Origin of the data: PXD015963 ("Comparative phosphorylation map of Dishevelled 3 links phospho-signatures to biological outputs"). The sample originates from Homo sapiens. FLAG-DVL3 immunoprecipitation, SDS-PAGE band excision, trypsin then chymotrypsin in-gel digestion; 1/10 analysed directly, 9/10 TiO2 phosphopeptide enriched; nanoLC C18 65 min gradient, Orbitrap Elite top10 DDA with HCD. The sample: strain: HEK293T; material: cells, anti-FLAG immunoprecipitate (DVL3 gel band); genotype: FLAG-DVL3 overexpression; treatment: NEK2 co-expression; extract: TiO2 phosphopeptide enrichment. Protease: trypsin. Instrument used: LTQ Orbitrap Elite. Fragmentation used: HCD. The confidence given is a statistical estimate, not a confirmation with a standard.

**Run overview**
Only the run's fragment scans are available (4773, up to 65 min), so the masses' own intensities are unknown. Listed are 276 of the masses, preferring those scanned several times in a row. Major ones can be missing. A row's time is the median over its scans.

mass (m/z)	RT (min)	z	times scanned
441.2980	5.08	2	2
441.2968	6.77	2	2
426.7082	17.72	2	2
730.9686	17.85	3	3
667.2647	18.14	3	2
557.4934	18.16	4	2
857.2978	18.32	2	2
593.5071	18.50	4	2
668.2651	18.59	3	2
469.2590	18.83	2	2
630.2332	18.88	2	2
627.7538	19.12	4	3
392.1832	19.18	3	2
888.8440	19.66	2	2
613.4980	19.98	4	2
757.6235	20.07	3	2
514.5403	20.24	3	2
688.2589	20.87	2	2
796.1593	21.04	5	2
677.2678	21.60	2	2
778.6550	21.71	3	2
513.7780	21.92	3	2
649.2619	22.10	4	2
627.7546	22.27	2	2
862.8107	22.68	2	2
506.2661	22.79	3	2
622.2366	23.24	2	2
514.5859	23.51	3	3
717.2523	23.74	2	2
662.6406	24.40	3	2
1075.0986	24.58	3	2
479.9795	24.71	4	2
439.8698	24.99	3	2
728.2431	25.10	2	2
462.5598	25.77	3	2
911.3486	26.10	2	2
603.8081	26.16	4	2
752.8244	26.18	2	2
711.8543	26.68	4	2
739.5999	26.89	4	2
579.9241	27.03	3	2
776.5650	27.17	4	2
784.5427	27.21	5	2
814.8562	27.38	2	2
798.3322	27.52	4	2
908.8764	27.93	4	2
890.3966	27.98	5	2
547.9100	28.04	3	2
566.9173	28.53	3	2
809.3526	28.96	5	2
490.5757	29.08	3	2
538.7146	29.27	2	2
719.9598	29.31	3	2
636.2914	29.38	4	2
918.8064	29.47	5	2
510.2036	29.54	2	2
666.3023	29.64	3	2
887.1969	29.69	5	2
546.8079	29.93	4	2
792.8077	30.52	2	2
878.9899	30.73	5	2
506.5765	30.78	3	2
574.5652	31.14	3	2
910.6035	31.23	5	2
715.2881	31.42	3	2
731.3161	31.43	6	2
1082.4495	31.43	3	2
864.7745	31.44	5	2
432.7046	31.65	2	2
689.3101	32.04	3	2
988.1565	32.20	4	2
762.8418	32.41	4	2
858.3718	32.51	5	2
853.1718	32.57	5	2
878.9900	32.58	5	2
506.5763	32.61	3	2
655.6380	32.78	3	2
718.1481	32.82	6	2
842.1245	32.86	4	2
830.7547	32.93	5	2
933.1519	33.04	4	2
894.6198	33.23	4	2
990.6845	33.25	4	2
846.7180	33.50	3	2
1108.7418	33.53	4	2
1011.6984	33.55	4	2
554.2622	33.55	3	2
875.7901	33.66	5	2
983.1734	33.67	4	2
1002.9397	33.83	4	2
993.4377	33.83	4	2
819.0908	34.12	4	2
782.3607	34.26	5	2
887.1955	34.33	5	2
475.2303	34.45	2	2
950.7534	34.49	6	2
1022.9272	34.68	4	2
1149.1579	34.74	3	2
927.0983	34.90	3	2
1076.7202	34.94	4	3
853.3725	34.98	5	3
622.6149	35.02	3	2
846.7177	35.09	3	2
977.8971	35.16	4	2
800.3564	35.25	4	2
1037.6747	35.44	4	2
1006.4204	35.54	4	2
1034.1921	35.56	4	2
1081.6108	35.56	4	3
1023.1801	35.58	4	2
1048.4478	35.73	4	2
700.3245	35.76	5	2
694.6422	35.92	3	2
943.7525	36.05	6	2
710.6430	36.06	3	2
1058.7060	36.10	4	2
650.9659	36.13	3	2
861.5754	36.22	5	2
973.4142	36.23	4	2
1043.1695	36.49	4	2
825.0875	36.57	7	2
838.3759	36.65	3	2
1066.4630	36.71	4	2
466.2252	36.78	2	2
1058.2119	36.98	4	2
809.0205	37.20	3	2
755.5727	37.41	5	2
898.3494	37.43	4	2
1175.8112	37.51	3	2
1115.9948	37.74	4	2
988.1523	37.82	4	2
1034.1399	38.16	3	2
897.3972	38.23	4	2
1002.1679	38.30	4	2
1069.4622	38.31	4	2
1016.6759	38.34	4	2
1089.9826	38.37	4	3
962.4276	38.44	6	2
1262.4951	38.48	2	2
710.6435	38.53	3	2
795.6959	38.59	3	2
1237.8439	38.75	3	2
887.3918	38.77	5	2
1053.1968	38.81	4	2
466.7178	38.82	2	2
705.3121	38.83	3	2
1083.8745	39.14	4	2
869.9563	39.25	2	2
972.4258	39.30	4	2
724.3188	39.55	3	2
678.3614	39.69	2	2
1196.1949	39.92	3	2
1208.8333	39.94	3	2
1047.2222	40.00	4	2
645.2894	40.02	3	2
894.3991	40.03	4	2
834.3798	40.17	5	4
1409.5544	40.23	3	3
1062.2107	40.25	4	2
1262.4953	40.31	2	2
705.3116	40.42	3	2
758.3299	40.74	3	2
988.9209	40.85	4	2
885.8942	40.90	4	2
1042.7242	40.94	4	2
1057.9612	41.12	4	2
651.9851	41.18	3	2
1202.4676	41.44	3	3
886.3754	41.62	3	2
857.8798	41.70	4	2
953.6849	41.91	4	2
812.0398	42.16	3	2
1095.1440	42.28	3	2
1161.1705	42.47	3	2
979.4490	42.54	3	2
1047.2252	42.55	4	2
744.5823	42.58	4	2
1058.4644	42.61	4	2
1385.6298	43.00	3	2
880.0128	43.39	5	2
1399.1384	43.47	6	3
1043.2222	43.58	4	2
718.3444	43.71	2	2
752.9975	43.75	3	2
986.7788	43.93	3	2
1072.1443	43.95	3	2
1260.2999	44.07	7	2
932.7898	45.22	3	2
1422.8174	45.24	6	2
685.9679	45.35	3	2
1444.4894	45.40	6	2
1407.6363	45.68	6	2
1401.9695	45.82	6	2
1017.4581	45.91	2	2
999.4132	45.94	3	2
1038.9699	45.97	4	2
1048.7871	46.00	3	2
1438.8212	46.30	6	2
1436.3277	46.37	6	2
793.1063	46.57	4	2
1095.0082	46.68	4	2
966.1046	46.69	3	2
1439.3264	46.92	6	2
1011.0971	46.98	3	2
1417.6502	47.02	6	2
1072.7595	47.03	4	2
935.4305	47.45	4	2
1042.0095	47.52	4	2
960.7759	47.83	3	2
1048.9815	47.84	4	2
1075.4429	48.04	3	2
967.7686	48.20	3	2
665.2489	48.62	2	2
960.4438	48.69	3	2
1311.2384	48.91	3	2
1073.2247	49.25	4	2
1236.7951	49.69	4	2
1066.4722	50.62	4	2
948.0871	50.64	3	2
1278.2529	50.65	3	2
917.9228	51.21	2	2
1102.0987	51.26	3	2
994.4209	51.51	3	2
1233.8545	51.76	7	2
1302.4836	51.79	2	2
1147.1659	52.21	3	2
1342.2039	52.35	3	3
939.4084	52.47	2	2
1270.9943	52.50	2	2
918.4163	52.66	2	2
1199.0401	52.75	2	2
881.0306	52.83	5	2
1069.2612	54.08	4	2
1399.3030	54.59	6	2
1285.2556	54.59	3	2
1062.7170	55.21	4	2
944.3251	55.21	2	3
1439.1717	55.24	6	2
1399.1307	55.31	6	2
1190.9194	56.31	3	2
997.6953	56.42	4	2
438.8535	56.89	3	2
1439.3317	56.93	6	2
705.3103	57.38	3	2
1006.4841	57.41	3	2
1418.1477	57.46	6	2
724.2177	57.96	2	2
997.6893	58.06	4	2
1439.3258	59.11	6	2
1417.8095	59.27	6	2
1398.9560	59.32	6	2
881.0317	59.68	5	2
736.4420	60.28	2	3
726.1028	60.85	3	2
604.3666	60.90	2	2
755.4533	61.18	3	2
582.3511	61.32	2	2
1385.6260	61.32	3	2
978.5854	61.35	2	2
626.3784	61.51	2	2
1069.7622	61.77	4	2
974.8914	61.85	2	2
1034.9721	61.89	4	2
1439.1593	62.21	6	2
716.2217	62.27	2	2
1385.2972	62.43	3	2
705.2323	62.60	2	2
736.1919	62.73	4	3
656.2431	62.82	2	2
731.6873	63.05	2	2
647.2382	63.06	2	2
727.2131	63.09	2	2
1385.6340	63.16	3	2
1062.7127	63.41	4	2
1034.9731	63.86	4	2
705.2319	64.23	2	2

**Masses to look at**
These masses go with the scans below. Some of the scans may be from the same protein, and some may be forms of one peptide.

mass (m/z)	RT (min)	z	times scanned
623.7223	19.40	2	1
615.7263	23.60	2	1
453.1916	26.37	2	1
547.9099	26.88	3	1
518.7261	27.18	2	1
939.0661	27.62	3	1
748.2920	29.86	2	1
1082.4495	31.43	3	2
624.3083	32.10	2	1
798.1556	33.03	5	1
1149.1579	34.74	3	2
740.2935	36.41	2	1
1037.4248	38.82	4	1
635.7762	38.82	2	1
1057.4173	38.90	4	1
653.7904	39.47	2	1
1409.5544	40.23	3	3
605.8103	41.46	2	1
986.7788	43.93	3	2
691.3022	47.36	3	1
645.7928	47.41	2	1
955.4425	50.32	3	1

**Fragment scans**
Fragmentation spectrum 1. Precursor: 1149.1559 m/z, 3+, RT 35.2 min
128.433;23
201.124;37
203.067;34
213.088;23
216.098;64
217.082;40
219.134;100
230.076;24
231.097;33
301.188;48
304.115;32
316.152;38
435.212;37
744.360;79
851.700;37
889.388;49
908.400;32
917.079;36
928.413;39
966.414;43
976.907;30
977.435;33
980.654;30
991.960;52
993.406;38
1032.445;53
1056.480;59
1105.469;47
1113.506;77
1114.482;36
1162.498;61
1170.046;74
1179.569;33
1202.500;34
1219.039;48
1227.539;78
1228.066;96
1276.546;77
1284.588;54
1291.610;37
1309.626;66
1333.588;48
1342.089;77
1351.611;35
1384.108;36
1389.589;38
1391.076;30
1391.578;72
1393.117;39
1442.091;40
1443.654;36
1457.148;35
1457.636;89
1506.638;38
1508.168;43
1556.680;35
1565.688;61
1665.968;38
Call: TGGIGDSRPPSFHPHAGGGS(+79.97)QENLDNDTETDSL 0.45; alternatively TGGIGDSRPPS(+79.97)FHPHAGGGSQENLDNDTETDSL 0.40
Interpreted peaks under the best match: 219.134 -> y2 | 744.360 -> b8 | 1227.539 -> b25-H3PO4^2+ | 1276.546 -> b25^2+ | 1113.506 -> b23-H3PO4^2+ | 1342.089 -> b27-H3PO4^2+ | 1170.046 -> b24-H3PO4^2+ | 1391.578 -> b27^2+ 13C | 1309.626 -> b13 | 216.098 -> b3 | 1162.498 -> b23^2+ | 1056.480 -> b22-H3PO4^2+ | 1284.588 -> b26-H3PO4^2+ | 1032.445 -> b21-NH3^2+ | 991.960 -> b21-H3PO4^2+ | 1219.039 -> b24^2+ | 1333.588 -> b26^2+ | 1105.469 -> b22^2+ | 217.082 -> int(DT) | 316.152 -> y3-H2O | 201.124 -> y2-H2O | 435.212 -> y4 | 1291.610 -> b13-H2O | 1457.148 -> b29-H3PO4^2+ | 1556.680 -> b30^2+ | 203.067 -> int(DS) | 231.097 -> int(TE) | 304.115 -> int(TDS) | 976.907 -> b20^2+ | 1391.076 -> b27^2+ | 230.076 -> int(DN) | 213.088 -> int(TE-H2O)

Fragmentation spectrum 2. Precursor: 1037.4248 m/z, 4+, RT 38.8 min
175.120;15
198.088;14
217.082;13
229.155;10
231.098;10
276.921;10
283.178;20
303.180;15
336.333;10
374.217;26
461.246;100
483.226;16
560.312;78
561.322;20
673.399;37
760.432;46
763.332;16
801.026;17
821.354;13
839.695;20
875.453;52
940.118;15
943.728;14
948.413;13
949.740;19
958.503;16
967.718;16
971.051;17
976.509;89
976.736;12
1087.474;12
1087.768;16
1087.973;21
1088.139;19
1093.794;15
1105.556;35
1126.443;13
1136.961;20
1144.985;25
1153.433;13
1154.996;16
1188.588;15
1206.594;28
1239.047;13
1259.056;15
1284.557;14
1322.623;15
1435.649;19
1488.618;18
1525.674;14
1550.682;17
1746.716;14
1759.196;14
Call: T(+79.97)GGIGDS(+79.97)RPPS(+79.97)FHPHAGGGSQENLDNDTETDSLVSAQR 0.30; alternatively T(+79.97)GGIGDSRPPS(+79.97)FHPHAGGGS(+79.97)QENLDNDTETDSLVSAQR 0.25; alternatively T(+79.97)GGIGDS(+79.97)RPPSFHPHAGGGS(+79.97)QENLDNDTETDSLVSAQR 0.25
Interpreted peaks under the best match: 461.246 -> y4 | 976.509 -> y9 | 560.312 -> y5 | 875.453 -> y8 | 760.432 -> y7 | 673.399 -> y6 | 1105.556 -> y10 | 1206.594 -> y11 | 374.217 -> y3 | 1435.649 -> y13 | 1550.682 -> y14 | 483.226 -> b6-H3PO4 | 958.503 -> y9-H2O | 1188.588 -> y11-H2O | 175.120 -> y1 | 303.180 -> y2 | 198.088 -> b3-H3PO4 | 1284.557 -> y35^3+ | 217.082 -> int(DT) | 231.098 -> int(TE)

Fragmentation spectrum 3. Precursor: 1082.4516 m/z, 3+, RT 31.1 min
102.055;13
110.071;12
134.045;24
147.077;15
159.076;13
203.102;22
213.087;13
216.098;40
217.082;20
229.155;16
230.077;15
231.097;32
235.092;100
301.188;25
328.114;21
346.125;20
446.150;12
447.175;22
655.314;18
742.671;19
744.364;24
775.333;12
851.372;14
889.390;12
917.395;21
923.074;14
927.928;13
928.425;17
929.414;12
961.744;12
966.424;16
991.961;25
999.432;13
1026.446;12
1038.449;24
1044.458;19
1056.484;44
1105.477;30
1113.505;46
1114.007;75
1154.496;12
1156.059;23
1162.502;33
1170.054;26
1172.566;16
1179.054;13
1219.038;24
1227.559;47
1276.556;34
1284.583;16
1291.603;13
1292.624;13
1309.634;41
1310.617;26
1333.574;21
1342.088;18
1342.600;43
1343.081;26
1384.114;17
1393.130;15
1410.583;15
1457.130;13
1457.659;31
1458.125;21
Call: TGGIGDSRPPSFHPHAGGGS(+79.97)QENLDNDTETD 0.99
Interpreted peaks: 235.092 -> y2 | 1114.007 -> b23-H3PO4^2+ 13C | 1227.559 -> b25-H3PO4^2+ | 1113.505 -> b23-H3PO4^2+ | 1056.484 -> b22-H3PO4^2+ | 1342.600 -> b27-H3PO4^2+ 13C | 1309.634 -> b13 | 216.098 -> b3 | 1276.556 -> b25^2+ | 1162.502 -> b23^2+ | 231.097 -> int(TE) | 1105.477 -> b22^2+ | 1170.054 -> b24-H3PO4^2+ | 991.961 -> b21-H3PO4^2+ | 1219.038 -> b24^2+ | 134.045 -> y1 | 744.364 -> b8 | 447.175 -> y4-H2O | 203.102 -> int(TE-CO) | 1333.574 -> b26^2+ | 346.125 -> y3-H2O | 217.082 -> y2-H2O | 1342.088 -> b27-H3PO4^2+ | 655.314 -> b13^2+ | 928.425 -> b20-H3PO4^2+ 13C | 1284.583 -> b26-H3PO4^2+ | 1172.566 -> b12 | 230.077 -> int(DN) | 927.928 -> b20-H3PO4^2+ | 159.076 -> b2 | 213.087 -> int(TE-H2O) | 102.055 -> imm E | 1457.130 -> b29-H3PO4^2+ | 446.150 -> int(DNDT) | 110.071 -> imm H

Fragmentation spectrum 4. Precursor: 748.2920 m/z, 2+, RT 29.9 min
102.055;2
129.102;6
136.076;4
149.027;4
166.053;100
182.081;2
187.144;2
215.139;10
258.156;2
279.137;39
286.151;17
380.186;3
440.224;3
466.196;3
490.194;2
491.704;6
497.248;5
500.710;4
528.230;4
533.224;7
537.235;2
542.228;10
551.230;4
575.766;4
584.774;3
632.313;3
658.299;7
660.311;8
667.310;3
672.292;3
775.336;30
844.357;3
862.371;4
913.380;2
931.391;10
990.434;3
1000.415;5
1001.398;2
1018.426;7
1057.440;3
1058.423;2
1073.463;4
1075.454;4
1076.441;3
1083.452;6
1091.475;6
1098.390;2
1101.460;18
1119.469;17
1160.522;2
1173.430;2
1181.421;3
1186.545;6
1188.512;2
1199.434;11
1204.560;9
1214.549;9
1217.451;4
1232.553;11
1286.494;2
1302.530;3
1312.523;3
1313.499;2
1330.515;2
Call: REPGGYDSS(+79.97)STLM(+15.99) 0.90
Interpreted peaks: 166.053 -> y1 | 279.137 -> y2 | 775.336 -> b7 | 1119.469 -> b11-H3PO4 | 286.151 -> b2 | 1199.434 -> b11-H2O | 1232.553 -> b12-H3PO4 | 215.139 -> y2-CH4SO | 931.391 -> b9-H3PO4 | 660.311 -> b6 | 1018.426 -> b10-H3PO4 | 497.248 -> b5 | 136.076 -> imm Y | 1217.451 -> b11 | 862.371 -> b8 | 1312.523 -> b12-H2O | 380.186 -> y3 | 844.357 -> b8-H2O | 466.196 -> b9-H3PO4^2+ | 632.313 -> a6 | 440.224 -> b4 | 1098.390 -> b10-H2O | 490.194 -> int(PGGYD) | 258.156 -> a2 | 102.055 -> imm E | 1313.499 -> b12-NH3

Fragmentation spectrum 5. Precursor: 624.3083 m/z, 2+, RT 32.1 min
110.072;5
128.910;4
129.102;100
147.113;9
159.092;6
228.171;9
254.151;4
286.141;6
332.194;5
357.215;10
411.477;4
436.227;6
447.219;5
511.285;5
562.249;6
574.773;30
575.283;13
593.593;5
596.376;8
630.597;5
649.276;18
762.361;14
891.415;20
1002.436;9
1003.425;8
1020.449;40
Call: VKEEISDDNAK 0.99
Interpreted peaks: 129.102 -> y1-H2O | 1020.449 -> y9 | 574.773 -> y10^2+ | 891.415 -> y8 | 649.276 -> y6 | 762.361 -> y7 | 357.215 -> b3 | 147.113 -> y1 | 1002.436 -> y9-H2O | 228.171 -> b2 | 1003.425 -> y9-NH3 | 562.249 -> y5 | 447.219 -> y4 | 332.194 -> y3

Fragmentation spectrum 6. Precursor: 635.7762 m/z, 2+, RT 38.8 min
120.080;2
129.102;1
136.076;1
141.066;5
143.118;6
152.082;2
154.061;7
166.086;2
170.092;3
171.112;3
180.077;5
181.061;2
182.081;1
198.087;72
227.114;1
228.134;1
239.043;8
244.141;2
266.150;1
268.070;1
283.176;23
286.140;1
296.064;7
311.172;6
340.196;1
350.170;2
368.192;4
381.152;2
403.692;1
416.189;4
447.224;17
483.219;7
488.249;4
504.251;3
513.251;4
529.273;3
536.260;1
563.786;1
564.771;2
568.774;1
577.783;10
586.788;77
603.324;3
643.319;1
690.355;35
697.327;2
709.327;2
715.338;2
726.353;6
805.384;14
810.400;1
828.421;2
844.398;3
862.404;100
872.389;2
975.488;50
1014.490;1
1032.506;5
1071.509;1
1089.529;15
Call: T(+79.97)GGIGDSRPPSF 0.99
Interpreted peaks: 862.404 -> y8 | 586.788 -> p-H3PO4^2+ | 198.087 -> b3-H3PO4 | 975.488 -> y9 | 690.355 -> y6 | 447.224 -> y4 | 1089.529 -> y11 | 805.384 -> y7 | 239.043 -> b2 | 483.219 -> b6-H3PO4 | 296.064 -> b3 | 726.353 -> b8-H3PO4 | 143.118 -> int(GI-CO) | 311.172 -> b4-H3PO4 | 141.066 -> b2-H3PO4 | 1032.506 -> y10 | 368.192 -> b5-H3PO4 | 416.189 -> int(GDSR) | 488.249 -> y9^2+ | 603.324 -> y5 | 171.112 -> int(GI) | 504.251 -> b11-H3PO4^2+ | 844.398 -> y8-H2O | 350.170 -> y3 | 120.080 -> imm F | 244.141 -> int(SR) | 166.086 -> y1 | 268.070 -> a3 | 228.134 -> int(GGI) | 536.260 -> y11-H2O^2+ | 286.140 -> int(IGD) | 1014.490 -> y10-H2O

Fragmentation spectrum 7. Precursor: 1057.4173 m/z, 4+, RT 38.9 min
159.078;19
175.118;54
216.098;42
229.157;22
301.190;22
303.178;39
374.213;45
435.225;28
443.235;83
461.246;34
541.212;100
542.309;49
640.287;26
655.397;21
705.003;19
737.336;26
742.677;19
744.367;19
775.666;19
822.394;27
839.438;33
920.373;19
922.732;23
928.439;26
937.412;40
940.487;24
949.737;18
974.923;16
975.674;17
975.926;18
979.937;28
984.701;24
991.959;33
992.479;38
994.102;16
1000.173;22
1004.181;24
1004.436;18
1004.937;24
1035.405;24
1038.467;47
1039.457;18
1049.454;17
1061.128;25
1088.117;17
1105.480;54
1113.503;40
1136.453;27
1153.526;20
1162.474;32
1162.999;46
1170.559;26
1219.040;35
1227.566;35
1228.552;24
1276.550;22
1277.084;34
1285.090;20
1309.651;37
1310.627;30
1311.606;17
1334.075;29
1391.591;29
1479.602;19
Compared with scan 3, the neutral mass is about 981.31 Da heavier. Shared peaks include scan 3's b2, b3, b8, b13, b22^2+, b24^2+ and b25^2+.
Call: TGGIGDSRPPSFHPHAGGGS(+79.97)QENLDNDT(+79.97)ETDS(+79.97)LVS(+79.97)AQR 0.65; alternatively TGGIGDSRPPS(+79.97)FHPHAGGGSQENLDNDT(+79.97)ETDS(+79.97)LVS(+79.97)AQR 0.10
Interpreted peaks under the best match: 541.212 -> y4 | 443.235 -> y4-H3PO4 | 175.118 -> y1 | 1105.480 -> b22^2+ | 542.309 -> y5-H3PO4 | 1038.467 -> y9-H3PO4 | 374.213 -> y3 | 216.098 -> b3 | 937.412 -> y8-H3PO4 | 1113.503 -> b23-H3PO4^2+ | 303.178 -> y2 | 1309.651 -> b13 | 1219.040 -> b24^2+ | 1227.566 -> b25-H3PO4^2+ | 991.959 -> b21-H3PO4^2+ | 1162.474 -> b23^2+ | 1136.453 -> y9 | 822.394 -> y7-H3PO4 | 640.287 -> y5 | 1035.405 -> y8 | 1276.550 -> b25^2+ | 655.397 -> y6-H3PO4 | 920.373 -> y7 | 159.078 -> b2 | 744.367 -> b8

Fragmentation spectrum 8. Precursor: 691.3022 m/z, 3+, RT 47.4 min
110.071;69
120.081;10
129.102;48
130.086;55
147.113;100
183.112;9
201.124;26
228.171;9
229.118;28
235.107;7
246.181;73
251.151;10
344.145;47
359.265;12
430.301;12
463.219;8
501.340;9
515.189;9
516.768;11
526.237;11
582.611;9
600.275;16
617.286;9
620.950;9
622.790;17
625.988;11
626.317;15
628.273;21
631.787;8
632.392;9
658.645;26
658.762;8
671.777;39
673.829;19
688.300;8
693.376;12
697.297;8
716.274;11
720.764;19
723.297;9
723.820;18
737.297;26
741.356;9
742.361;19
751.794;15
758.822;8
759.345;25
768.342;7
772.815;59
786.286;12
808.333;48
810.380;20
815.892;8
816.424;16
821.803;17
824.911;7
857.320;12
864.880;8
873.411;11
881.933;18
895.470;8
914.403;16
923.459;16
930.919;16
Call: LDDFHLS(+79.97)IHS(+79.97)DMAAIVK 0.99
Interpreted peaks: 147.113 -> y1 | 246.181 -> y2 | 110.071 -> imm H | 772.815 -> b13-H3PO4^2+ | 130.086 -> y1-NH3 | 808.333 -> b14-H3PO4^2+ | 129.102 -> y1-H2O | 344.145 -> b3 | 671.777 -> b11-H3PO4^2+ | 229.118 -> b2 | 737.297 -> b12-H3PO4^2+ | 201.124 -> a2 | 658.645 -> p-H3PO4^3+ | 628.273 -> b5 | 810.380 -> b7-H3PO4 | 742.361 -> y13-H3PO4^2+ | 720.764 -> b11^2+ | 673.829 -> y12-H3PO4^2+ | 821.803 -> b13^2+ | 816.424 -> y8-H3PO4 | 923.459 -> b8-H3PO4 | 600.275 -> a5 | 930.919 -> y16-H3PO4^2+ | 914.403 -> y8 | 786.286 -> b12^2+ | 359.265 -> y3 | 857.320 -> b14^2+ | 430.301 -> y4 | 526.237 -> y9^2+ | 873.411 -> y15-H3PO4^2+ | 251.151 -> int(HL) | 120.081 -> imm F | 617.286 -> y11-H3PO4^2+ | 741.356 -> b6 | 228.171 -> y2-H2O | 501.340 -> y5 | 515.189 -> int(DDFH) | 815.892 -> y14-H3PO4^2+ | 864.880 -> y14^2+

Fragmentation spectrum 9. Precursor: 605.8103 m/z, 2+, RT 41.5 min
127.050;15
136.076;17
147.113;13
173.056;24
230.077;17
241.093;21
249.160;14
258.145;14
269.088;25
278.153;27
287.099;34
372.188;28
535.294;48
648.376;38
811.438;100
Call: GDGGIYIGSIMK 0.99
Interpreted peaks: 811.438 -> y7 | 535.294 -> y5 | 648.376 -> y6 | 287.099 -> b4 | 278.153 -> y2 | 269.088 -> b4-H2O | 173.056 -> b2 | 230.077 -> b3 | 136.076 -> imm Y | 258.145 -> int(IGS) | 147.113 -> y1

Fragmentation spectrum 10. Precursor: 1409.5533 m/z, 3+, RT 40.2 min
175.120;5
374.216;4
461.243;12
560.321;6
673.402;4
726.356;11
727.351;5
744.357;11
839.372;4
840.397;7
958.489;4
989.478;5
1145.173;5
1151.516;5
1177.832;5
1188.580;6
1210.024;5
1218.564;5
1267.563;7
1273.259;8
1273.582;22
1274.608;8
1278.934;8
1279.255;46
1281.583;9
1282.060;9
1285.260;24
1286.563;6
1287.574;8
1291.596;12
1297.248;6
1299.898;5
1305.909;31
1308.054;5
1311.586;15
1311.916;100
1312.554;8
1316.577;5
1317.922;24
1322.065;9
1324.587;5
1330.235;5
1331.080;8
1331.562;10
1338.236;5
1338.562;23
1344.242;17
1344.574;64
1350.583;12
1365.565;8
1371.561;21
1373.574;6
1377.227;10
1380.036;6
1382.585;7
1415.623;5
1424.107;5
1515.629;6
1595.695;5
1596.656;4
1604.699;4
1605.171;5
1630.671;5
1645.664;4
Call: T(+79.97)GGIGDSRPPS(+79.97)FHPHAGGGS(+79.97)QENLDNDTETDS(+79.97)LVSAQR 0.45; alternatively TGGIGDS(+79.97)RPPS(+79.97)FHPHAGGGS(+79.97)QENLDNDTETDS(+79.97)LVSAQR 0.15; alternatively T(+79.97)GGIGDS(+79.97)RPPS(+79.97)FHPHAGGGSQENLDNDTETDS(+79.97)LVSAQR 0.05; alternatively T(+79.97)GGIGDS(+79.97)RPPSFHPHAGGGS(+79.97)QENLDNDTETDS(+79.97)LVSAQR 0.05
Interpreted peaks under the best match: 1371.561 -> b13-H3PO4 | 461.243 -> y4 | 726.356 -> b8-H3PO4 | 1282.060 -> y24-H3PO4^2+ | 1287.574 -> y11 13C | 840.397 -> y7 | 1515.629 -> y13 | 1188.580 -> y11-H3PO4 | 1286.563 -> y11 | 560.321 -> y5 | 175.120 -> y1 | 1630.671 -> y14 | 374.216 -> y3 | 673.402 -> y6 | 958.489 -> y9-H3PO4

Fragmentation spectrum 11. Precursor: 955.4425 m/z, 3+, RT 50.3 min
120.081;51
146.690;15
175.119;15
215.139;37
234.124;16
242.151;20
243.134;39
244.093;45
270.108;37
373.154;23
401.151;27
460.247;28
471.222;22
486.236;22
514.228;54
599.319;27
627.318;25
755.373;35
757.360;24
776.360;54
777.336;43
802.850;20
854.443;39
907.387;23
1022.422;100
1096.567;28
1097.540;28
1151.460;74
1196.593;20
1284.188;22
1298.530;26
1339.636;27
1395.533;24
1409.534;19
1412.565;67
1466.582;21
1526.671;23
Call: IEPGDMLLQVNEINFEN(+0.98)MSNDDAVR 0.80; alternatively IEPGDMLLQVNEINFENMSN(+0.98)DDAVR 0.10
Interpreted peaks under the best match: 1022.422 -> y9 | 1151.460 -> y10 | 1412.565 -> y12 | 514.228 -> int(PGDML) | 776.360 -> y7 | 120.081 -> imm F | 244.093 -> int(NE) | 243.134 -> b2 | 215.139 -> a2 | 270.108 -> int(PGD) | 1096.567 -> b10 | 460.247 -> y4 | 401.151 -> int(PGDM) | 1339.636 -> b12 | 1298.530 -> y11 | 627.318 -> int(PGDMLL) | 1395.533 -> y12-NH3 | 907.387 -> y8 | 242.151 -> int(LQ) | 175.119 -> y1

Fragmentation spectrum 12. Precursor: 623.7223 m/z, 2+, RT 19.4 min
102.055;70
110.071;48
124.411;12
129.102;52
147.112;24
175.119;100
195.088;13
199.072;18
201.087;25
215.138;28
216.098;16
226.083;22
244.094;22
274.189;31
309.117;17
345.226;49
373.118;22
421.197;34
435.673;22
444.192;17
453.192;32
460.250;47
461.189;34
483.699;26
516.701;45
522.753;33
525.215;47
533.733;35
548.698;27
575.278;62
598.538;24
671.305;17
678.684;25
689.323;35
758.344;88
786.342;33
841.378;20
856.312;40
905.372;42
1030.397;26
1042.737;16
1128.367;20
Call: ENM(+15.99)S(+79.97)NDDAVR 0.99
Interpreted peaks: 175.119 -> y1 | 758.344 -> y7-H3PO4 | 102.055 -> a1 | 575.278 -> y5 | 345.226 -> y3 | 460.250 -> y4 | 905.372 -> y8-H3PO4 | 856.312 -> y7 | 689.323 -> y6 | 453.192 -> y8-H3PO4^2+ | 274.189 -> y2 | 244.094 -> b2 | 373.118 -> b3-H2O | 226.083 -> b2-H2O | 671.305 -> y6-H2O | 216.098 -> a2

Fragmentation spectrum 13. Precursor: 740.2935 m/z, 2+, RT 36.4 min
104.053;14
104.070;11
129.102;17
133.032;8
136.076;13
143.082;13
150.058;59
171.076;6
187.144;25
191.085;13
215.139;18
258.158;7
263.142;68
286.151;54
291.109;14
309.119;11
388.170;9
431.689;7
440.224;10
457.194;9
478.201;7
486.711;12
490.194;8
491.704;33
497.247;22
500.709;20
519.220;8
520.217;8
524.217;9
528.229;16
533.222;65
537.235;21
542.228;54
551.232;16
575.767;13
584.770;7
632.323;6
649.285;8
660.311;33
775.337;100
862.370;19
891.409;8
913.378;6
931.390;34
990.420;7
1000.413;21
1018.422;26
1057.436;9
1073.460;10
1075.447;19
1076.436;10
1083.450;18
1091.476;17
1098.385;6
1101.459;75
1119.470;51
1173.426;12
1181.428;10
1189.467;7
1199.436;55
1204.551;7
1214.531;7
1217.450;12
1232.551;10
Relative to scan 4, this peptide measures about 16.00 Da lighter. The peaks in common include that scan's b2, b4, b5, b6, b7, b8 and b11. Moved by the same mass: that scan's y1 to 150.058, y2 to 263.142.
Call: REPGGYDSS(+79.97)STLM 0.95; alternatively REPGGYDSSS(+79.97)TLM 0.05
Interpreted peaks under the best match: 775.337 -> b7 | 263.142 -> y2 | 150.058 -> y1 | 1199.436 -> b11-H2O | 286.151 -> b2 | 1119.470 -> b11-H3PO4 | 931.390 -> b9-H3PO4 | 660.311 -> b6 | 1018.422 -> b10-H3PO4 | 187.144 -> int(TL-CO) | 497.247 -> b5 | 862.370 -> b8 | 215.139 -> int(TL) | 104.053 -> imm M | 136.076 -> imm Y | 1217.450 -> b11 | 1232.551 -> b12-H3PO4 | 440.224 -> b4 | 388.170 -> b7^2+ | 490.194 -> int(PGGYD) | 258.158 -> a2 | 431.689 -> b8^2+ | 1098.385 -> b10-H2O

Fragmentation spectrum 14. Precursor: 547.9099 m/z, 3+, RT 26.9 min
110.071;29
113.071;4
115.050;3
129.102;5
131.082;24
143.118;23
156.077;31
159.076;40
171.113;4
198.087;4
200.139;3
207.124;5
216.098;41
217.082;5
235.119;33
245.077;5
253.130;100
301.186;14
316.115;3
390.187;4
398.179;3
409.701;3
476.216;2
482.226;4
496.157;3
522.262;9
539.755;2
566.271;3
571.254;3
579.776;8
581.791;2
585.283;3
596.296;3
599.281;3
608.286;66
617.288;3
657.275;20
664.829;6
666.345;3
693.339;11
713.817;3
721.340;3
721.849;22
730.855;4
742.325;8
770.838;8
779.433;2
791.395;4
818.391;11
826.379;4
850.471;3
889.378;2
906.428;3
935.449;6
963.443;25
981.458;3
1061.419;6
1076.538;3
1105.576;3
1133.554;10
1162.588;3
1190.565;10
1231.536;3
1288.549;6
Call: TGGIGDS(+79.97)RPPSFHPH 0.99
Interpreted peaks: 253.130 -> y2 | 608.286 -> y11-H3PO4^2+ | 216.098 -> b3 | 159.076 -> b2 | 235.119 -> y2-H2O | 156.077 -> y1 | 110.071 -> imm H | 131.082 -> a2 | 143.118 -> int(GI-CO) | 721.849 -> y14-H3PO4^2+ | 657.275 -> y11^2+ | 693.339 -> y13-H3PO4^2+ | 818.391 -> y7 | 522.262 -> y9-H3PO4^2+ | 770.838 -> y14^2+ | 742.325 -> y13^2+ | 579.776 -> y10-H3PO4^2+ | 664.829 -> y12-H3PO4^2+ | 198.087 -> b3-H2O | 171.113 -> int(GI) | 390.187 -> y3 | 713.817 -> y12^2+ | 115.050 -> int(GG) | 721.340 -> y6 | 566.271 -> int(PPSFH) | 571.254 -> y9^2+ | 496.157 -> int(GDS(+79.97)R) | 409.701 -> y7^2+ | 476.216 -> y12^3+

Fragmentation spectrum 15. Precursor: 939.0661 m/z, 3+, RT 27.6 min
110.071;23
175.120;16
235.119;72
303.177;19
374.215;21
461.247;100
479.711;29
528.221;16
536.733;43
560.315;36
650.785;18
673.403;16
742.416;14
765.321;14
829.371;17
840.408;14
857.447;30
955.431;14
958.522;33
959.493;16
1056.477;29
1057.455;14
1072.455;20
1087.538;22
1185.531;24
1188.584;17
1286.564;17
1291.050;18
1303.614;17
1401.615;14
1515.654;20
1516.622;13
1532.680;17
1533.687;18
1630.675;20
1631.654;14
Call: HPHAGGGSQENLDNDTETDS(+79.97)LVSAQR 0.99
Interpreted peaks: 461.247 -> y4 | 235.119 -> b2 | 536.733 -> b11^2+ | 560.315 -> y5 | 857.447 -> y8-H3PO4 | 1056.477 -> y9 | 479.711 -> b10^2+ | 1185.531 -> b12 | 110.071 -> imm H | 1087.538 -> y10-H3PO4 | 374.215 -> y3 | 1630.675 -> b16 | 1515.654 -> y13 | 1072.455 -> b11 | 303.177 -> y2 | 1291.050 -> y24^2+ | 1533.687 -> y14-H3PO4 13C | 650.785 -> b13^2+ | 1303.614 -> y12-H3PO4 | 1286.564 -> y11 | 829.371 -> b9 | 1188.584 -> y11-H3PO4 | 1532.680 -> y14-H3PO4 | 175.120 -> y1 | 673.403 -> y6 | 528.221 -> b11-NH3^2+ | 742.416 -> y7-H3PO4 | 840.408 -> y7 | 765.321 -> b15^2+ | 955.431 -> y8

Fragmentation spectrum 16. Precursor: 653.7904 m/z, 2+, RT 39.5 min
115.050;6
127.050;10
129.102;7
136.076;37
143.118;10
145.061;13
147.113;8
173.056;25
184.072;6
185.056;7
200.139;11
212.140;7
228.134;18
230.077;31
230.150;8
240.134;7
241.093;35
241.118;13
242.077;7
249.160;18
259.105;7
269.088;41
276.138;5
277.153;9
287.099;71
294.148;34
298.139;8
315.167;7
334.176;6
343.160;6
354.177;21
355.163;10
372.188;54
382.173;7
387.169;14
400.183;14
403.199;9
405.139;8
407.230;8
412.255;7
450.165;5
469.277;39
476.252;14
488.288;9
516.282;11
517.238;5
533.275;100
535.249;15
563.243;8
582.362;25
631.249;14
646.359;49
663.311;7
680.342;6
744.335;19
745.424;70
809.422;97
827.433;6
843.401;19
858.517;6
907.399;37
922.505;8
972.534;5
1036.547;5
Relative to scan 9, the neutral mass is about 95.96 Da heavier. Recurring here: that scan's b2, b3, b4 and y1. Moved by the same mass: scan 9's y5 to 631.249, y6 to 744.335, y7 to 907.399.
Call: GDGGIYIGS(+79.97)IM(+15.99)K 0.99
Interpreted peaks: 533.275 -> y5-H3PO4 | 809.422 -> y7-H3PO4 | 287.099 -> b4 | 372.188 -> a5 | 646.359 -> y6-H3PO4 | 269.088 -> b4-H2O | 907.399 -> y7 | 136.076 -> imm Y | 294.148 -> y2 | 230.077 -> b3 | 173.056 -> b2 | 843.401 -> y7-CH4SO | 744.335 -> y6 | 249.160 -> int(IY-CO) | 228.134 -> int(GGI) | 535.249 -> a6 | 476.252 -> y4-H3PO4 | 631.249 -> y5 | 400.183 -> b5 | 145.061 -> a2 | 277.153 -> int(IY) | 230.150 -> y2-CH4SO | 922.505 -> y8-H3PO4 | 407.230 -> y3 | 147.113 -> y1 | 563.243 -> b6 | 382.173 -> b5-H2O | 259.105 -> a4 | 129.102 -> y1-H2O | 680.342 -> y6-CH4SO | 115.050 -> int(GG) | 343.160 -> int(DGGI) | 334.176 -> int(GIY) | 1036.547 -> y10-H3PO4 | 276.138 -> y2-H2O

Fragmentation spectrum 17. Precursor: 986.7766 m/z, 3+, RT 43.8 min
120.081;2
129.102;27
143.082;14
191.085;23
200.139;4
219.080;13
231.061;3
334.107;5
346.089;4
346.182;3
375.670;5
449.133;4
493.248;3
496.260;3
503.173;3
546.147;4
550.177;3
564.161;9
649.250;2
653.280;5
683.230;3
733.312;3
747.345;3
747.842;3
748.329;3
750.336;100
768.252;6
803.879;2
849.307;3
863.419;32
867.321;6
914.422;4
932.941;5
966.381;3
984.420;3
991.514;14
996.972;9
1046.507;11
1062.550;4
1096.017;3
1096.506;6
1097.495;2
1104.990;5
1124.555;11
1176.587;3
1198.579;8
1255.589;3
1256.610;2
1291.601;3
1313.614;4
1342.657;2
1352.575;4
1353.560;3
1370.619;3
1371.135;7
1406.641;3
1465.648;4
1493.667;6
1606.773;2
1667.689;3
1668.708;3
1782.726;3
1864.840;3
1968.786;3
Call: SMDDDFGVVKEEISDDNAKLPC(+57.02)FNGR 0.99
Interpreted peaks: 750.336 -> y6 | 863.419 -> y7 | 191.085 -> a2 | 991.514 -> y8 | 219.080 -> b2 | 1124.555 -> y20^2+ | 1046.507 -> y18^2+ | 996.972 -> y17^2+ | 564.161 -> b5 | 1493.667 -> y13 | 768.252 -> b7 | 867.321 -> b8 | 1096.506 -> b20-NH3^2+ | 653.280 -> y5 | 1104.990 -> b20^2+ | 334.107 -> b3 | 932.941 -> y16^2+ | 375.670 -> y6^2+ | 1352.575 -> b12 | 449.133 -> b4 | 200.139 -> int(AK) | 1465.648 -> b13 | 346.089 -> int(DDD) | 1062.550 -> y9 | 546.147 -> b5-H2O | 1406.641 -> y12 | 346.182 -> y3 | 1176.587 -> y10 | 747.842 -> y13^2+ 13C | 496.260 -> y8^2+ | 1782.726 -> b16 | 231.061 -> int(DD) | 849.307 -> b8-H2O | 1370.619 -> y24^2+ | 966.381 -> b9 | 984.420 -> b18^2+ | 493.248 -> y4 | 1864.840 -> y16 | 747.345 -> y13^2+ | 1667.689 -> b15 | 1255.589 -> y22^2+ | 1096.017 -> b20-H2O^2+ | 1291.601 -> y11 | 733.312 -> y6-NH3 | 1606.773 -> y14 | 120.081 -> imm F | 803.879 -> y14^2+

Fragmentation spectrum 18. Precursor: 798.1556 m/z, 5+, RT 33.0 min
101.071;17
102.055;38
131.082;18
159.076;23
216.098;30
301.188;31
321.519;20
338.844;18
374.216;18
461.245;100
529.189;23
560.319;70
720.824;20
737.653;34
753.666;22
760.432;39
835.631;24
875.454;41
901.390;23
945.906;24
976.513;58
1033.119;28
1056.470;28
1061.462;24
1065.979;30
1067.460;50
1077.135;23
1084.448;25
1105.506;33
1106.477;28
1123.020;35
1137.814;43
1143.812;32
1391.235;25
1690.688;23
Call: TGGIGDS(+79.97)RPPSFHPHAGGGSQENLDNDTETDSLVSAQR 0.30; alternatively TGGIGDSRPPSFHPHAGGGS(+79.97)QENLDNDTETDSLVSAQR 0.25; alternatively TGGIGDSRPPS(+79.97)FHPHAGGGSQENLDNDTETDSLVSAQR 0.25; alternatively TGGIGDSRPPSFHPHAGGGSQENLDNDT(+79.97)ETDSLVSAQR 0.05
Interpreted peaks under the best match: 461.245 -> y4 | 560.319 -> y5 | 976.513 -> y9 | 875.454 -> y8 | 760.432 -> y7 | 102.055 -> imm E | 216.098 -> b3 | 1056.470 -> b22-H3PO4^2+ | 1061.462 -> y19^2+ | 159.076 -> b2 | 374.216 -> y3 | 131.082 -> a2 | 101.071 -> imm Q

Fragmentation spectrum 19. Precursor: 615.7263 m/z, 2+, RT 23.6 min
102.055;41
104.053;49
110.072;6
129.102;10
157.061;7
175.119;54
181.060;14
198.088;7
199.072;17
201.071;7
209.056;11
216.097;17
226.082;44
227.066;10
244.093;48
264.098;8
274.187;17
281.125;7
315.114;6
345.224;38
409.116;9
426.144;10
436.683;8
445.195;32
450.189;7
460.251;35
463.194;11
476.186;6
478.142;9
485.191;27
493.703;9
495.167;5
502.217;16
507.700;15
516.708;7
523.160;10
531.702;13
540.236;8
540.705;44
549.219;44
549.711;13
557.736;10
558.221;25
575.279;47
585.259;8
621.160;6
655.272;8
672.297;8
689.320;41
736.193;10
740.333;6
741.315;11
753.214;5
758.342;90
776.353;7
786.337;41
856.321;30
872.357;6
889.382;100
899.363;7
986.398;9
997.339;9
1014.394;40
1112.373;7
Compared with scan 12, the neutral mass is about 15.99 Da lighter. Shared peaks include that scan's b2, y1, y2, y3, y4, y5, y6 and y7.
Call: ENMS(+79.97)NDDAVR 0.99
Interpreted peaks: 889.382 -> y8-H3PO4 | 758.342 -> y7-H3PO4 | 175.119 -> y1 | 104.053 -> imm M | 244.093 -> b2 | 575.279 -> y5 | 226.082 -> b2-H2O | 689.320 -> y6 | 102.055 -> a1 | 345.224 -> y3 | 460.251 -> y4 | 445.195 -> y8-H3PO4^2+ | 856.321 -> y7 | 216.097 -> a2 | 274.187 -> y2 | 502.217 -> y9-H3PO4^2+ | 227.066 -> b2-NH3 | 672.297 -> y6-NH3

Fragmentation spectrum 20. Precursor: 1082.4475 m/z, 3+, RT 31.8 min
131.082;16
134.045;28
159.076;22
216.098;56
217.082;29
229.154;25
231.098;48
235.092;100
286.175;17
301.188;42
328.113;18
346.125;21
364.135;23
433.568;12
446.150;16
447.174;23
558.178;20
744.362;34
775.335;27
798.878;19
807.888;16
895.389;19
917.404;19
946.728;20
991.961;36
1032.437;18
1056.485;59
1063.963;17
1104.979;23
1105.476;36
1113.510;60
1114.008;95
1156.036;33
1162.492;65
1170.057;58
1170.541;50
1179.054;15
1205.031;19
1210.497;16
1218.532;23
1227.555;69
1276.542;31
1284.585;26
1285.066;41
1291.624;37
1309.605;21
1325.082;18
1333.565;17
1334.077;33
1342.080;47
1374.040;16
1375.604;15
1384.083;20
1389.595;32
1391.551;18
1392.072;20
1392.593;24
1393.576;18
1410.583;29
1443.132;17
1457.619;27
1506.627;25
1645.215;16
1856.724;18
Same precursor as scan 3. A modification may sit on another residue here, which would move the fragments between the two sites. Shared peaks include that scan's b2, b3, b8, b23^2+, b25^2+, b26^2+, y1 and y2.
Call: TGGIGDSRPPS(+79.97)FHPHAGGGSQENLDNDTETD 0.55; alternatively TGGIGDSRPPSFHPHAGGGS(+79.97)QENLDNDTETD 0.35; alternatively TGGIGDS(+79.97)RPPSFHPHAGGGSQENLDNDTETD 0.05
Interpreted peaks under the best match: 235.092 -> y2 | 1114.008 -> b23-H3PO4^2+ 13C | 1227.555 -> b25-H3PO4^2+ | 1162.492 -> b23^2+ | 1113.510 -> b23-H3PO4^2+ | 1056.485 -> b22-H3PO4^2+ | 1170.057 -> b24-H3PO4^2+ | 216.098 -> b3 | 231.098 -> int(TE) | 1342.080 -> b27-H3PO4^2+ | 1291.624 -> b13-H3PO4 | 1105.476 -> b11 | 991.961 -> b21-H3PO4^2+ | 744.362 -> b8 | 1334.077 -> b26^2+ 13C | 1389.595 -> b13 | 1276.542 -> b25^2+ | 217.082 -> y2-H2O | 134.045 -> y1 | 1284.585 -> b26-H3PO4^2+ | 1506.627 -> y28-H2O^2+ | 447.174 -> y4-H2O | 364.135 -> y3 | 159.076 -> b2 | 346.125 -> y3-H2O | 798.878 -> b16-H3PO4^2+ | 1032.437 -> b21-NH3^2+ | 1856.724 -> y18 | 1333.565 -> b26^2+ | 131.082 -> a2 | 446.150 -> int(DNDT)

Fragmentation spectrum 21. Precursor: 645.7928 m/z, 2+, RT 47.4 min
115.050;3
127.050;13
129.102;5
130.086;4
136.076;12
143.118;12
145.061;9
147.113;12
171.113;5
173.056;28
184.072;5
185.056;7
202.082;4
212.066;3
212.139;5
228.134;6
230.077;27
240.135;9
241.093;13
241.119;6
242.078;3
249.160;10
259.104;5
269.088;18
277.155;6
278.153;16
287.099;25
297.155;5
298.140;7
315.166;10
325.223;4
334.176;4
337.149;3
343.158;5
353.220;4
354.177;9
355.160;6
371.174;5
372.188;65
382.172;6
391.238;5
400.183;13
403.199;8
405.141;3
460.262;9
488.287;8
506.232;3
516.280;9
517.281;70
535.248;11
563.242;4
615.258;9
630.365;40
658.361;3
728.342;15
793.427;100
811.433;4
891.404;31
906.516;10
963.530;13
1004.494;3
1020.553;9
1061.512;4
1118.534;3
Compared with scan 16, this peptide measures about 16.00 Da lighter. The peaks in common include scan 16's b2, b3, b4, b5, b6 and y1. Moved by the same mass: scan 16's y2 to 278.153, y3 to 391.238, y5 to 615.258, y6 to 728.342, y7 to 891.404.
Call: GDGGIYIGS(+79.97)IMK 0.99
Interpreted peaks: 793.427 -> y7-H3PO4 | 517.281 -> y5-H3PO4 | 372.188 -> a5 | 630.365 -> y6-H3PO4 | 891.404 -> y7 | 173.056 -> b2 | 230.077 -> b3 | 287.099 -> b4 | 269.088 -> b4-H2O | 278.153 -> y2 | 728.342 -> y6 | 963.530 -> y9-H3PO4 | 400.183 -> b5 | 136.076 -> imm Y | 147.113 -> y1 | 143.118 -> int(GI-CO) | 535.248 -> a6 | 249.160 -> int(IY-CO) | 906.516 -> y8-H3PO4 | 145.061 -> a2 | 1020.553 -> y10-H3PO4 | 460.262 -> y4-H3PO4 | 615.258 -> y5 | 228.134 -> int(GGI) | 277.155 -> int(IY) | 382.172 -> b5-H2O | 259.104 -> a4 | 171.113 -> int(GI) | 391.238 -> y3 | 129.102 -> y1-H2O | 343.158 -> int(DGGI) | 334.176 -> int(GIY) | 202.082 -> a3 | 563.242 -> b6 | 1061.512 -> y9 | 130.086 -> y1-NH3 | 115.050 -> int(GG) | 1118.534 -> y10 | 212.066 -> b3-H2O | 1004.494 -> y8

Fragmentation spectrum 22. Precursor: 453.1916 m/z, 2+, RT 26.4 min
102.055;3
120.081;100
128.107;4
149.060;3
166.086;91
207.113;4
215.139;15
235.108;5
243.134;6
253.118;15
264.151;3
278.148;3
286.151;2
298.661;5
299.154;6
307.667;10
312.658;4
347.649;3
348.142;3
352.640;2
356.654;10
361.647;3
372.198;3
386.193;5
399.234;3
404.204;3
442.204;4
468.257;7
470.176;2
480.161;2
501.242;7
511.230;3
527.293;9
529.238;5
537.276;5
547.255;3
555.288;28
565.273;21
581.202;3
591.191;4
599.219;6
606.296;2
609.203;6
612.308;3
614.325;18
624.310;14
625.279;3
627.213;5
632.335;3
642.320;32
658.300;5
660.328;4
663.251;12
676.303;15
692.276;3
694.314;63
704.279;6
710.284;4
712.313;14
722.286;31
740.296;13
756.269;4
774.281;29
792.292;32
Call: IERS(+79.97)SSF 0.90; alternatively IERSS(+79.97)SF 0.05
Interpreted peaks under the best match: 120.081 -> imm F | 166.086 -> y1 | 694.314 -> y6-H3PO4 | 642.320 -> b6-H3PO4 | 792.292 -> y6 | 722.286 -> b6-H2O | 774.281 -> y6-H2O | 555.288 -> b5-H3PO4 | 565.273 -> y5-H3PO4 | 215.139 -> a2 | 253.118 -> y2 | 740.296 -> b6 | 663.251 -> y5 | 468.257 -> b4-H3PO4 | 243.134 -> b2 | 235.108 -> y2-H2O | 278.148 -> b5-H3PO4^2+ | 361.647 -> b6-H2O^2+ | 404.204 -> p-H3PO4^2+ | 399.234 -> b3 | 102.055 -> imm E | 286.151 -> int(ER)

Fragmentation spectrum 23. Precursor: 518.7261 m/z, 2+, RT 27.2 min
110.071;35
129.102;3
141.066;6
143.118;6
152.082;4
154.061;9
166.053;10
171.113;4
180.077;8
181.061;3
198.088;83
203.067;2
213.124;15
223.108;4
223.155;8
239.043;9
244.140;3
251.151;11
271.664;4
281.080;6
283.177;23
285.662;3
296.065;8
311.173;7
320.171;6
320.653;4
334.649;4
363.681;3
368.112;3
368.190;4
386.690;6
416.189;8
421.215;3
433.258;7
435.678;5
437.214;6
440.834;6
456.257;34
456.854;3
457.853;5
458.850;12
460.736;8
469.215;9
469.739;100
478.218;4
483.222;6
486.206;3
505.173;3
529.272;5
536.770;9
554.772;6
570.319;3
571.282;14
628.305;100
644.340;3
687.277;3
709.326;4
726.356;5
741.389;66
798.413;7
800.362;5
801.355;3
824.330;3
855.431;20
Compared with scan 6, the neutral mass is about 234.10 Da lighter. The peaks in common include that scan's b2 and b3. Shifted by that mass: scan 6's y4 to 213.124 (y2 here), y6 to 456.257 (y4 here), y7 to 571.282 (y5 here), y8 to 628.305 (y6 here), y9 to 741.389 (y7 here).
Call: T(+79.97)GGIGDSRPP 0.99
Interpreted peaks: 469.739 -> p-H3PO4^2+ | 628.305 -> y6 | 198.088 -> b3-H3PO4 | 741.389 -> y7 | 456.257 -> y4 | 855.431 -> y9 | 213.124 -> y2 | 571.282 -> y5 | 239.043 -> b2 | 416.189 -> int(GDSR) | 296.065 -> b3 | 311.173 -> b4-H3PO4 | 798.413 -> y8 | 141.066 -> b2-H3PO4 | 483.222 -> b6-H3PO4 | 143.118 -> int(GI-CO) | 726.356 -> b8-H3PO4 | 171.113 -> int(GI) | 368.190 -> b5-H3PO4 | 244.140 -> int(SR) | 824.330 -> b8 | 363.681 -> b8-H3PO4^2+ | 203.067 -> int(DS)

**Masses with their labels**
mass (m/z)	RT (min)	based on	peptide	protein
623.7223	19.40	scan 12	ENM(+15.99)S(+79.97)NDDAVR	DVL3 (or a close relative)
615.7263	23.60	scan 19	ENMS(+79.97)NDDAVR	DVL3 (or a close relative)
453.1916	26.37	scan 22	IERS(+79.97)SSF (site uncertain)	DVL3
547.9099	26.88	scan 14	TGGIGDS(+79.97)RPPSFHPH	DVL3
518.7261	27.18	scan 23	T(+79.97)GGIGDSRPP	DVL3 (or a close relative)
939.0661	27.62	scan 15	HPHAGGGSQENLDNDTETDS(+79.97)LVSAQR	DVL3
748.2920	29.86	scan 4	REPGGYDSS(+79.97)STLM(+15.99)	DVL3
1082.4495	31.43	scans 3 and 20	TGGIGDSRPPSFHPHAGGGS(+79.97)QENLDNDTETD	DVL3
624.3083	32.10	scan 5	VKEEISDDNAK	DVL3
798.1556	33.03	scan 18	TGGIGDS(+79.97)RPPSFHPHAGGGSQENLDNDTETDSLVSAQR (site uncertain)	DVL3
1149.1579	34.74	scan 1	TGGIGDSRPPSFHPHAGGGS(+79.97)QENLDNDTETDSL (site uncertain)	DVL3
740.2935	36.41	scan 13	REPGGYDSS(+79.97)STLM (site uncertain)	DVL3
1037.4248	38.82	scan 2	T(+79.97)GGIGDS(+79.97)RPPS(+79.97)FHPHAGGGSQENLDNDTETDSLVSAQR (site uncertain)	DVL3
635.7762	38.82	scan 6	T(+79.97)GGIGDSRPPSF	DVL3 (or a close relative)
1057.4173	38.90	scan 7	TGGIGDSRPPSFHPHAGGGS(+79.97)QENLDNDT(+79.97)ETDS(+79.97)LVS(+79.97)AQR (uncertain)	DVL3, if the peptide is right
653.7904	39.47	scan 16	GDGGIYIGS(+79.97)IM(+15.99)K	DVL3 (or a close relative)
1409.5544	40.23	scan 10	T(+79.97)GGIGDSRPPS(+79.97)FHPHAGGGS(+79.97)QENLDNDTETDS(+79.97)LVSAQR (only a guess)	DVL3, if the peptide is right
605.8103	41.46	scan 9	GDGGIYIGSIMK	DVL3 (or a close relative)
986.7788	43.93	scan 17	SMDDDFGVVKEEISDDNAKLPC(+57.02)FNGR	DVL3
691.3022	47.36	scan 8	LDDFHLS(+79.97)IHS(+79.97)DMAAIVK	DVL3
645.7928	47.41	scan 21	GDGGIYIGS(+79.97)IMK	DVL3 (or a close relative)
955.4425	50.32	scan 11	IEPGDMLLQVNEINFEN(+0.98)MSNDDAVR (site uncertain)	DVL3

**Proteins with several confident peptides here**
- Scans 1, 2, 3, 4, 5, 6, 8, 9, 11, 12, 13, 14, 15, 16, 17, 18, 19, 20, 21, 22 and 23: 15 peptides of Segment polarity protein dishevelled homolog DVL-3 (DVL3, Q92997). These scans cover residues 48-73, 106-143, 168-180, 229-235, 272-283, 293-317 and 401-417 of its 716 residues. 4 of the peptides could also come from a close relative. Scans 7 and 10 may belong here too.